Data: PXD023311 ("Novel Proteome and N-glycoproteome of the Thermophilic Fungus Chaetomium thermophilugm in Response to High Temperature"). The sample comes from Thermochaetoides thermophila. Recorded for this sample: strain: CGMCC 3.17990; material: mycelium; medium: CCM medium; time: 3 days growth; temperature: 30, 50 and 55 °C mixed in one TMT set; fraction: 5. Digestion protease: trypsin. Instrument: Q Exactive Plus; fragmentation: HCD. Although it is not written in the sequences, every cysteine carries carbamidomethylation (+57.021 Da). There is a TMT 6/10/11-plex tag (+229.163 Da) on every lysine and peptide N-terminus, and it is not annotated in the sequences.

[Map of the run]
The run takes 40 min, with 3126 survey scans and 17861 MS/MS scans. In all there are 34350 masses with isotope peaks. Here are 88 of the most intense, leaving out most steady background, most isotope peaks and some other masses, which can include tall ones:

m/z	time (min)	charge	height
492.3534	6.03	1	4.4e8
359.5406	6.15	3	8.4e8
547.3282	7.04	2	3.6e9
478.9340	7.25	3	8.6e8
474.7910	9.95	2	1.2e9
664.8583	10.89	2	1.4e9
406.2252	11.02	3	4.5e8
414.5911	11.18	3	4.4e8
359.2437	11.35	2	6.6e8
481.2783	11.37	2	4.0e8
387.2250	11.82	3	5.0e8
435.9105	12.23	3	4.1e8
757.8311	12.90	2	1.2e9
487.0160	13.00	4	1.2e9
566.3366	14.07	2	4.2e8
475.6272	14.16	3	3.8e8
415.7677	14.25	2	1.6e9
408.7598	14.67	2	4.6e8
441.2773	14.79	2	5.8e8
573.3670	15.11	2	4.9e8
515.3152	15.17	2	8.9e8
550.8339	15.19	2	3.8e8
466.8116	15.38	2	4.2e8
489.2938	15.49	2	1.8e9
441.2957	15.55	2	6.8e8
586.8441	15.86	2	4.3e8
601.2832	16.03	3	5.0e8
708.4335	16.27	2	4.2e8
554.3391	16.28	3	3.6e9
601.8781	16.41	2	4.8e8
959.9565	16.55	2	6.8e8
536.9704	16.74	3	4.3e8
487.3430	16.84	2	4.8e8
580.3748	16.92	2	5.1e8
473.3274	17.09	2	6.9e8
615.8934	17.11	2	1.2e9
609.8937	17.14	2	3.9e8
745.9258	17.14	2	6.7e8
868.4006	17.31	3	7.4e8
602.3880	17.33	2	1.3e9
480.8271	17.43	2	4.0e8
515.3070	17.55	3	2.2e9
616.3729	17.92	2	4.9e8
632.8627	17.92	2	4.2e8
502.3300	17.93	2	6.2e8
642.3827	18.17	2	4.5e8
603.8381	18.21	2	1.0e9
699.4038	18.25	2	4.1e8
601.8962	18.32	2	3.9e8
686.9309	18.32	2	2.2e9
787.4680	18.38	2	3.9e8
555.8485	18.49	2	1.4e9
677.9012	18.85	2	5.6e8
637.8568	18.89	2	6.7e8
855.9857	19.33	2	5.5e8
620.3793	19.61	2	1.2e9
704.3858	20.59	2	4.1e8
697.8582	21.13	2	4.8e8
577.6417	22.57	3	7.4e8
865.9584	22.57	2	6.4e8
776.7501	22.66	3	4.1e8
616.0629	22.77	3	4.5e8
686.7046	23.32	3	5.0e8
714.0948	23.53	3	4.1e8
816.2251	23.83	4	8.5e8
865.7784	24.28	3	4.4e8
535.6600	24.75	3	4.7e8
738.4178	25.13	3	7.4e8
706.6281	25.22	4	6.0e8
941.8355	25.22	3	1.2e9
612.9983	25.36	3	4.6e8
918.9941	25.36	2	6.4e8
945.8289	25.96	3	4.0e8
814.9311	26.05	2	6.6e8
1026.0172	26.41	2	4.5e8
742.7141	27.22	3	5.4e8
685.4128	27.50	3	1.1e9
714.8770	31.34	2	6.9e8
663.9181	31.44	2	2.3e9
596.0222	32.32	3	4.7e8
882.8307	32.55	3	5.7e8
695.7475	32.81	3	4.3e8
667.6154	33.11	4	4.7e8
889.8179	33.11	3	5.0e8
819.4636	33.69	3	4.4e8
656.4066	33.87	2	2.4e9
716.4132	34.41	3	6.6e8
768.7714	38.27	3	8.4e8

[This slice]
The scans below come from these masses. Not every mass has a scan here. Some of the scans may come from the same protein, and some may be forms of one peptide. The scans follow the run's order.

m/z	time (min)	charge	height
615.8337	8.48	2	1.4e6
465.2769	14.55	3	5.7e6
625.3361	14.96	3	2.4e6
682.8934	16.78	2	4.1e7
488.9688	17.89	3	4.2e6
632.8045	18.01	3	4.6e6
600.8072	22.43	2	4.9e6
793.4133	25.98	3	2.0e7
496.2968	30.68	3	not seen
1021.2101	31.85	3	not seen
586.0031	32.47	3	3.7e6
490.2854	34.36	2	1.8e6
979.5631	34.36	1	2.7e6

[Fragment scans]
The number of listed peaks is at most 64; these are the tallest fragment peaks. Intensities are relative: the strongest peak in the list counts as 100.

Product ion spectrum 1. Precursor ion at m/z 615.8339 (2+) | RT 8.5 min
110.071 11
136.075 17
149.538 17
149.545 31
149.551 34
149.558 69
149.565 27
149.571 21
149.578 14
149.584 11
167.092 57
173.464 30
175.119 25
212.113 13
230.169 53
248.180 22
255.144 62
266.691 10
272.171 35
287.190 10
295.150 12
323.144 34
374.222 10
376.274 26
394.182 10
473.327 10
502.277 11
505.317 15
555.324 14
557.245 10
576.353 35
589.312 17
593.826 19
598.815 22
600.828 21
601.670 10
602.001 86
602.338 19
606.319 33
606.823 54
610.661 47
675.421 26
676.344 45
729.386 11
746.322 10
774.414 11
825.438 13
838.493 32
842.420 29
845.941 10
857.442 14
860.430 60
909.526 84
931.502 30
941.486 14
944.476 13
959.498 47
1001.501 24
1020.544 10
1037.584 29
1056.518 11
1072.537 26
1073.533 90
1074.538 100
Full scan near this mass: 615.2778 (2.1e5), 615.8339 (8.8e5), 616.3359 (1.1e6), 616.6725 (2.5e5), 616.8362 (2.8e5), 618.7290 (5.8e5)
Possible sequences:
1. GSGASSPSVPR [secure, 99%]
Source protein: Autophagy-related protein 28 (CTHT_0017890, G0S2N7, Chaetomium thermophilum)
Peak labels:
y2-NH3	255.144
b8	860.430
p-H2O 2+	606.823
tag ion	230.169
b9	959.498
b6	676.344
y2	272.171
a9	931.502
b8-H2O	842.420
y1	175.119
b5	589.312
y5	555.324
y9	857.442
b9-H2O	941.486
y10	944.476
y7	729.386
b4	502.277
b2	374.222
b1	287.190

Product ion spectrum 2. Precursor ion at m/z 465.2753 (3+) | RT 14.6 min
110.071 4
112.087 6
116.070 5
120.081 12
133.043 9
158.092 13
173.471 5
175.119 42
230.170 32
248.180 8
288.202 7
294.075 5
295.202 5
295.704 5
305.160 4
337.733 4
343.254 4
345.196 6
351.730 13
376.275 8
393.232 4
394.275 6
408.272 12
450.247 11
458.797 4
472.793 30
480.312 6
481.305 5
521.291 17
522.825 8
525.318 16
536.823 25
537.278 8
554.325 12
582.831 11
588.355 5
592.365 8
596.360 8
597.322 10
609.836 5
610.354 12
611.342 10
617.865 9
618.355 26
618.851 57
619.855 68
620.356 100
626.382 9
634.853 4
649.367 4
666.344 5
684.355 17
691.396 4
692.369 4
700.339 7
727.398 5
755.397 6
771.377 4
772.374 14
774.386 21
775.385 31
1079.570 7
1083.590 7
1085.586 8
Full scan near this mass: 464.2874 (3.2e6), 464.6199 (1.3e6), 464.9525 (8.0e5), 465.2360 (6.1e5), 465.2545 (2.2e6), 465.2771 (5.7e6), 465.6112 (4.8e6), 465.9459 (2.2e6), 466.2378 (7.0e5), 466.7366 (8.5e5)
Possible sequences:
1. DKIEQFR [secure, 99%]
Source protein: Uncharacterized protein (CTHT_0054120, G0SBM6, Chaetomium thermophilum)
Peak labels:
y1	175.119
tag ion	230.170
b4 2+	472.793
b5 2+	536.823
y6 2+	525.318
b2 2+	351.730
y1-NH3	158.092
immonium F	120.081
b6 2+	610.354
b3 2+	408.272
y3	450.247
immonium R-NH3	112.087
b1	345.196
y2-NH3	305.160
y5	692.369

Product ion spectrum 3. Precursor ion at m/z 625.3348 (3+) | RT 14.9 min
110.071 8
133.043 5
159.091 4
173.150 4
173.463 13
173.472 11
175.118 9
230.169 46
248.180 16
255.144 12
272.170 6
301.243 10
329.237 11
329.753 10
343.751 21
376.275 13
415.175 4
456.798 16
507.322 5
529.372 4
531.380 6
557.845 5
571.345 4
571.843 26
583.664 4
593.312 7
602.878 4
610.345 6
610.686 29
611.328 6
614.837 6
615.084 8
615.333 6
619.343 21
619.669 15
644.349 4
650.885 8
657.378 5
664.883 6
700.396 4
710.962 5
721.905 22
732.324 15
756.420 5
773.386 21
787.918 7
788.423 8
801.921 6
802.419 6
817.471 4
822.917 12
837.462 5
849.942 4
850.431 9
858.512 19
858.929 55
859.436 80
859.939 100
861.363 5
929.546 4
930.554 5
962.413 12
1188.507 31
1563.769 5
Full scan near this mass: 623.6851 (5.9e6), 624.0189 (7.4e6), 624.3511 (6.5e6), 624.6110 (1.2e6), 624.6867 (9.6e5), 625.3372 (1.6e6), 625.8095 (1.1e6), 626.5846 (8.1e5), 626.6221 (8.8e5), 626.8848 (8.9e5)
Possible sequences:
1. VKPETEWNCPR [secure, 99%]
Source protein: Histone demethylase (H3-trimethyl-K4 specific)-like protein (CTHT_0027590, G0S765, Chaetomium thermophilum)
Peak labels:
tag ion	230.169
y9	1188.507
b6 2+	571.843
b8 2+	721.905
y10 2+	773.386
b2 2+	343.751
b4 2+	456.798
y5	732.324
y2-NH3	255.144
y7	962.413
b1	329.237
a1	301.243
y1	175.118
y2	272.170
b7 2+	664.883
b9 2+ M+1	802.419
b9 2+	801.921
b5 2+	507.322
immonium C(cam)	133.043
y6	861.363
immonium W	159.091
y3-NH3	415.175

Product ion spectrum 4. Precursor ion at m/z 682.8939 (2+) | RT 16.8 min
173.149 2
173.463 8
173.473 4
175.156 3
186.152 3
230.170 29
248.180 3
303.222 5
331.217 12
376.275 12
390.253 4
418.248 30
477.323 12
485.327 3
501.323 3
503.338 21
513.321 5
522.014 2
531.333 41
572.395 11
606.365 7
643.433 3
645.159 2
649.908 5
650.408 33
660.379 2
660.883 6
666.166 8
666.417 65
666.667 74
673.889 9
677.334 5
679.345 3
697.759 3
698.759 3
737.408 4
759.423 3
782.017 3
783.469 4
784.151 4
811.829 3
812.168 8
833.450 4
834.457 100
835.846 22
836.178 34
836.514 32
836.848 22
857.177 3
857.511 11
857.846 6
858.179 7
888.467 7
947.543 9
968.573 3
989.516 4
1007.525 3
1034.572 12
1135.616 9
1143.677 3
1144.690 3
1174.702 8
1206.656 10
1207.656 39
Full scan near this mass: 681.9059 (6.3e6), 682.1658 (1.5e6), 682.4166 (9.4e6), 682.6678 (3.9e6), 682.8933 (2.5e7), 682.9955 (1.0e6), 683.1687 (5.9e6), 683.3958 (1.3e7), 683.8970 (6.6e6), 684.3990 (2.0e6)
Possible sequences:
1. TSIPMETK [secure, 99%]
Source protein: hydroxymethylglutaryl-CoA lyase (CTHT_0015700, G0S221, Chaetomium thermophilum)
Peak labels:
y5	834.457
b3	531.333
b2	418.248
tag ion	230.170
a3	503.338
y2	477.323
b1	331.217
y1	376.275
y7	1034.572
p-H2O 2+	673.889
y6	947.543
y3	606.365
b6	888.467
a1	303.222
b3-H2O	513.321
y4	737.408
a2	390.253
b7	989.516
b5	759.423

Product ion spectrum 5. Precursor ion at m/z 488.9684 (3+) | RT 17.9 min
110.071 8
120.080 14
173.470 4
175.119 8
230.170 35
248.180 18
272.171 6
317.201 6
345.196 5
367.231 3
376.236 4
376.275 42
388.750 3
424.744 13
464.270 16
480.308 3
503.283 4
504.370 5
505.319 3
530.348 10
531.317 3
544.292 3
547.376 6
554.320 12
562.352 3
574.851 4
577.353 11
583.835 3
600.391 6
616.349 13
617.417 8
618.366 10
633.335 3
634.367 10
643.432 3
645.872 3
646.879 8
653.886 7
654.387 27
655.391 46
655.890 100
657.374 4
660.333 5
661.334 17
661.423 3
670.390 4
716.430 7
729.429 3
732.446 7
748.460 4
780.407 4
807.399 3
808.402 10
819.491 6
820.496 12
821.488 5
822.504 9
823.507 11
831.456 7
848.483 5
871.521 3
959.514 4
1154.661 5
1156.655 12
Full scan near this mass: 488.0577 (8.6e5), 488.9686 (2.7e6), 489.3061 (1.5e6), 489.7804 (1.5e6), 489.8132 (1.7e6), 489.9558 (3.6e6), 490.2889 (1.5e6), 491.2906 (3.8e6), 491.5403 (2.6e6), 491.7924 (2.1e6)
Possible sequences:
1. SFIRDQLK [secure, 99%]
Source protein: Phenol 2-monooxygenase-like protein (CTHT_0016100, G0S261, Chaetomium thermophilum)
Peak labels:
y1	376.275
tag ion	230.170
b2	464.270
immonium F	120.080
b5 2+	424.744
b3	577.353
y3	617.417
b4-NH3	716.430
y4	732.446
b5-NH3	831.456
y3-NH3	600.391
b1	317.201
b5	848.483
b6-NH3	959.514
y7 2+	574.851
b4 2+	367.231
y5-NH3	871.521

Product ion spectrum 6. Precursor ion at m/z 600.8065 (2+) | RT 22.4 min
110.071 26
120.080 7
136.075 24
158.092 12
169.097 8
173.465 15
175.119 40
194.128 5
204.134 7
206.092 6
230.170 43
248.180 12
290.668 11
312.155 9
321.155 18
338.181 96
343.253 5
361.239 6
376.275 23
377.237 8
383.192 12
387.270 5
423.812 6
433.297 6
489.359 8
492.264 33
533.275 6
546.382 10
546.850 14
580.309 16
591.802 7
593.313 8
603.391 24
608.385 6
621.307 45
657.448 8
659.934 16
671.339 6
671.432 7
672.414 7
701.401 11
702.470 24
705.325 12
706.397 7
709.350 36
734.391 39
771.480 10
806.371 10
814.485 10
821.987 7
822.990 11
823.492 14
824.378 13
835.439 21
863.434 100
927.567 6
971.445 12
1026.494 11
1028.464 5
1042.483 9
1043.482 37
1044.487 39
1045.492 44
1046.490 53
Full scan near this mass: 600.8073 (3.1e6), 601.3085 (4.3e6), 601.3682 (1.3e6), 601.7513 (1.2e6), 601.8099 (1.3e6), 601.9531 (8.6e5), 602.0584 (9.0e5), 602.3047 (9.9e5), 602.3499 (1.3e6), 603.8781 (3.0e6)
Possible sequences:
1. FDELEYR [secure, 99%]
Source protein: Saccharopine dehydrogenase NADP binding domain-containing protein (CTHT_0026100, G0S6A9, Chaetomium thermophilum)
Peak labels:
b5	863.434
y2	338.181
b3	621.307
tag ion	230.170
y1	175.119
b4	734.391
y5	709.350
b2	492.264
immonium Y	136.075
a5	835.439
y2-NH3	321.155
y4	580.309
y6	824.378
y1-NH3	158.092
b6	1026.494
y6-H2O	806.371
a3	593.313
b1	377.237
a4	706.397
immonium F	120.080
p-H2O 2+	591.802

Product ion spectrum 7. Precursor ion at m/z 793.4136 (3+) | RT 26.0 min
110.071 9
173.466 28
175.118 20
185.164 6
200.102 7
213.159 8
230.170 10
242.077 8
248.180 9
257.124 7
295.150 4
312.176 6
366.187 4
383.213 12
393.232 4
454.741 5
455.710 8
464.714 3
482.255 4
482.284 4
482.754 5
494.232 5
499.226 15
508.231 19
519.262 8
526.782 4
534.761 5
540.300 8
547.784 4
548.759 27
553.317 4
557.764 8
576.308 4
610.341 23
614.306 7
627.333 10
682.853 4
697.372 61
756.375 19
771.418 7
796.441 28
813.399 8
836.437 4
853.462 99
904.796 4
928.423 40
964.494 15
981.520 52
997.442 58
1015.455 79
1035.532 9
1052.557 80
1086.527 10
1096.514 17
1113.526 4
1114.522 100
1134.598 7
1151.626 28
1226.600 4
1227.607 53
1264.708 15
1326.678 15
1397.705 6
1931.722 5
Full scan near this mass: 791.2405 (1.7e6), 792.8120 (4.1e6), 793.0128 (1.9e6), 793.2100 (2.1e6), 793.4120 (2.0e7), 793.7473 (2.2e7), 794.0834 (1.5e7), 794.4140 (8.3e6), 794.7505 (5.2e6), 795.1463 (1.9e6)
Possible sequences:
1. YFSEGDSVLVAQGVSGAVAHR [secure, 99%]
Source protein: Inosine-5'-monophosphate dehydrogenase (CTHT_0060430, G0SF13, Chaetomium thermophilum)
Peak labels:
b8	1114.522
y9	853.462
y11	1052.557
b7	1015.455
y7	697.372
b7-H2O	997.442
b9	1227.607
y10	981.520
b6	928.423
y12	1151.626
y8	796.441
y6	610.341
y1	175.118
b4	756.375
b8-H2O	1096.514
y10-NH3	964.494
y13	1264.708
b10	1326.678
y3	383.213
tag ion	230.170
b3	627.333
a8	1086.527
y11-NH3	1035.532
immonium H	110.071
internal VL	213.159
b2	540.300
b5	813.399
internal AQG	257.124
internal AQ	200.102
y12-NH3	1134.598
y2	312.176
internal VL-CO	185.164
b11	1397.705
y10-NH3 2+	482.754
y2-NH3	295.150
y3-NH3	366.187
b1	393.232
y9-NH3	836.437
y4	482.284
y11 2+	526.782
y5	553.317
y10-H2O 2+	482.255

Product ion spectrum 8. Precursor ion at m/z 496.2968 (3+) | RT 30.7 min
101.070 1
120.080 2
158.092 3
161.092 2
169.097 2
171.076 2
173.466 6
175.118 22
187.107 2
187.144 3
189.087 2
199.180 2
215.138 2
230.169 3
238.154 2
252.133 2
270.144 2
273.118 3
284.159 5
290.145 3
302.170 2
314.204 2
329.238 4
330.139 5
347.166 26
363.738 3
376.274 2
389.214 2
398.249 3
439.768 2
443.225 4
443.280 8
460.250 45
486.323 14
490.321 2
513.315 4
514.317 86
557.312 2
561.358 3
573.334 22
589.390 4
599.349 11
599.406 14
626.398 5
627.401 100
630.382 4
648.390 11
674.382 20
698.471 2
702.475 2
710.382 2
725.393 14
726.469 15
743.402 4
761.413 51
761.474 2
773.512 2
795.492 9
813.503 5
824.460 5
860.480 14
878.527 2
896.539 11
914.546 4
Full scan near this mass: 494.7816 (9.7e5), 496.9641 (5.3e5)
Possible sequences:
1. VGGAIVSTLIGDR [secure, 99%]
Source protein: PLC-like phosphodiesterase (CTHT_0055630, G0SC23, Chaetomium thermophilum)
Peak labels:
b5	627.401
b4	514.317
y7	761.413
y4	460.250
y3	347.166
y5	573.334
y1	175.118
y6	674.382
b6	726.469
y8	860.480
a5	599.406
a4	486.323
b8-H2O	896.539
b7-H2O	795.492
b3	443.280
y3-NH3	330.139
b7	813.503
internal STL-H2O	284.159
y4-NH3	443.225
b1	329.238
y7-H2O	743.402
b8	914.546
internal TL-CO	187.144
y1-NH3	158.092
y2-NH3	273.118
y2	290.145
tag ion	230.169
internal VS-H2O	169.097
internal TL	215.138
internal STL	302.170
internal ST	189.087
internal VS	187.107
internal ST-H2O	171.076
internal ST-CO	161.092
a6	698.471

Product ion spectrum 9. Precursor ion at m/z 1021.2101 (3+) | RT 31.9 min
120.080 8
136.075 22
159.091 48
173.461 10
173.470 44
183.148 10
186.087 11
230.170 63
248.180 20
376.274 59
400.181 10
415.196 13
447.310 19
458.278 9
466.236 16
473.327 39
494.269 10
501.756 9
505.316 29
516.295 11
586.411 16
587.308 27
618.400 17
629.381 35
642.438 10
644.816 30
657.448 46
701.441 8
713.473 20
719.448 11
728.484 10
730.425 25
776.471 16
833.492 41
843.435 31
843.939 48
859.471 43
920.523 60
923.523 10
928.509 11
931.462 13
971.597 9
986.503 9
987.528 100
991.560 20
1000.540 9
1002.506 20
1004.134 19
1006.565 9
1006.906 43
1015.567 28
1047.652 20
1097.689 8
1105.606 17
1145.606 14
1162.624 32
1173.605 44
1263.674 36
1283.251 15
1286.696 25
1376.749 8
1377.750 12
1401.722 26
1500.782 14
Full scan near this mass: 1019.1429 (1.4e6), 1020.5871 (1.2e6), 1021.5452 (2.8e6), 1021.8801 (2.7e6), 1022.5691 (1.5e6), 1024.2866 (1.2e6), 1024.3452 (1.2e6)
Possible sequences:
1. GTQLTEQWIDVNALTGNASGGTLEK [secure, 99%]
Source protein: PLC-like phosphodiesterase (CTHT_0055630, G0SC23, Chaetomium thermophilum)
Peak labels:
b7	987.528
tag ion	230.170
y7	920.523
y1	376.274
immonium W	159.091
b8	1173.605
b6	859.471
y6	833.492
y11	1263.674
b4	629.381
y10	1162.624
y2	505.316
b10	1401.722
b9	1286.696
b5	730.425
y8	991.560
y3	618.400
y9	1105.606
y5	776.471
y10-NH3	1145.606
b11	1500.782
internal WID	415.196
y12 M+1	1377.750
y4	719.448
internal NA	186.087
b3	516.295
internal DVNA	400.181
y12	1376.749
y4-H2O	701.441

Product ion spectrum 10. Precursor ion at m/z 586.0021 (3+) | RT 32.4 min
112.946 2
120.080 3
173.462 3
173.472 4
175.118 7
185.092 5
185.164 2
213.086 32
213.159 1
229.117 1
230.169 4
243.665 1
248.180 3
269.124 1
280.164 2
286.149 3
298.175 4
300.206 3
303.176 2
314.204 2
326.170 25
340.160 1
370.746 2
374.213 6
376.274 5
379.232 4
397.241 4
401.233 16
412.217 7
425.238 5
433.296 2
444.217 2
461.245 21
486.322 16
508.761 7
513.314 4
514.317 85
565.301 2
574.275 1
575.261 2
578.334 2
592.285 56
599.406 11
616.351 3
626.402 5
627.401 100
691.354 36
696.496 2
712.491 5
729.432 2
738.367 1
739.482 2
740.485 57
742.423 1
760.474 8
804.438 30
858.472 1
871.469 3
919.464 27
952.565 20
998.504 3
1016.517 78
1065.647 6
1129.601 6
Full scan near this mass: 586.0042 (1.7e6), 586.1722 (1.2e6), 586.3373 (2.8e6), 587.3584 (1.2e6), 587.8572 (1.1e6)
Possible sequences:
1. GNLILPDLVMSAQR [secure, 99%]
Source protein: U3 small nucleolar ribonucleoprotein protein IMP4 (CTHT_0062900, G0SE90, Chaetomium thermophilum)
Peak labels:
b4	627.401
b3	514.317
y9	1016.517
b5	740.485
y5	592.285
y6	691.354
internal PD	213.086
y7	804.438
y8	919.464
internal LPD	326.170
y4	461.245
b7	952.565
b2	401.233
a3	486.322
a4	599.406
y1	175.118
y9 2+	508.761
y10	1129.601
y3	374.213
b8	1065.647
internal PDLV	425.238
internal PD-CO	185.092
a5	712.491
tag ion	230.169
y9-H2O	998.504
y2-NH3	286.149
y4-NH3	444.217
y2	303.176
y10 2+	565.301
y5-NH3	575.261
internal LV-CO	185.164
internal LV	213.159
internal DL	229.117
y5-H2O	574.275

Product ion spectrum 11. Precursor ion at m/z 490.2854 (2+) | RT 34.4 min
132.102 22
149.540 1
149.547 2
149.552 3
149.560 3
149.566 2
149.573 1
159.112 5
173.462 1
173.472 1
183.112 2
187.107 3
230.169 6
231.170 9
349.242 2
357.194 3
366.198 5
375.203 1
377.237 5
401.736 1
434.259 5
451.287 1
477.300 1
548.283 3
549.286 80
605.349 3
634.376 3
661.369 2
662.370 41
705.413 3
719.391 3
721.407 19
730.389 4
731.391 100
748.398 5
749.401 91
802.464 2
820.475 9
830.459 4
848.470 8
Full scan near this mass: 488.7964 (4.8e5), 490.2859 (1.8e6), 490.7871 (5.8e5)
Possible sequences:
1. FGDLSVL [secure, 99%]
Source protein: ATP synthase subunit d, mitochondrial (CTHT_0014470, G0S1Q8, Chaetomium thermophilum)
Peak labels:
b5-H2O	731.391
b5	749.401
b3	549.286
b4	662.370
y1	132.102
a5	721.407
a6	820.475
y2	231.170
b6	848.470
tag ion	230.169
internal SV-CO	159.112
b2	434.259
b1	377.237
b6-H2O	830.459
a4	634.376
internal SV	187.107
a1	349.242

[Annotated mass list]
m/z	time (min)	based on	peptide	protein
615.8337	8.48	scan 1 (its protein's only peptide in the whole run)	GSGASSPSVPR	Autophagy-related protein 28 (G0S2N7) (rests on one peptide)
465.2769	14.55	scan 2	DKIEQFR	Uncharacterized protein (G0SBM6)
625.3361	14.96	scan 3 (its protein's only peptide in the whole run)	VKPETEWNCPR	Histone demethylase (H3-trimethyl-K4 specific)-like protein (G0S765) (rests on one peptide)
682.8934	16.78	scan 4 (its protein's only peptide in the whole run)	TSIPMETK	hydroxymethylglutaryl-CoA lyase (G0S221) (rests on one peptide)
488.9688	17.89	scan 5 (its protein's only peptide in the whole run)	SFIRDQLK	Phenol 2-monooxygenase-like protein (G0S261) (rests on one peptide)
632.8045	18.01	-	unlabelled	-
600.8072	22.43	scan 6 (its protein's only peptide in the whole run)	FDELEYR	Saccharopine dehydrogenase NADP binding domain-containing protein (G0S6A9) (rests on one peptide)
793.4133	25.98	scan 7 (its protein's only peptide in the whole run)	YFSEGDSVLVAQGVSGAVAHR	Inosine-5'-monophosphate dehydrogenase (G0SF13) (rests on one peptide)
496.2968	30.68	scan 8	VGGAIVSTLIGDR	PLC-like phosphodiesterase (G0SC23)
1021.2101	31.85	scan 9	GTQLTEQWIDVNALTGNASGGTLEK	PLC-like phosphodiesterase (G0SC23)
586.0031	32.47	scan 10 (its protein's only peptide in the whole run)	GNLILPDLVMSAQR	U3 small nucleolar ribonucleoprotein protein IMP4 (G0SE90) (rests on one peptide)
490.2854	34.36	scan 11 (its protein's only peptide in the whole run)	FGDLSVL	ATP synthase subunit d, mitochondrial (G0S1Q8) (rests on one peptide)
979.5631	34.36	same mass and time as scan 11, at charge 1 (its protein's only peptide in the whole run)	FGDLSVL	ATP synthase subunit d, mitochondrial (G0S1Q8) (rests on one peptide)

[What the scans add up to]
- Scans 8 and 9: 2 peptides of PLC-like phosphodiesterase (CTHT_0055630, G0SC23, Chaetomium thermophilum). These scans cover residues 66-90 and 184-196 of its 487 residues.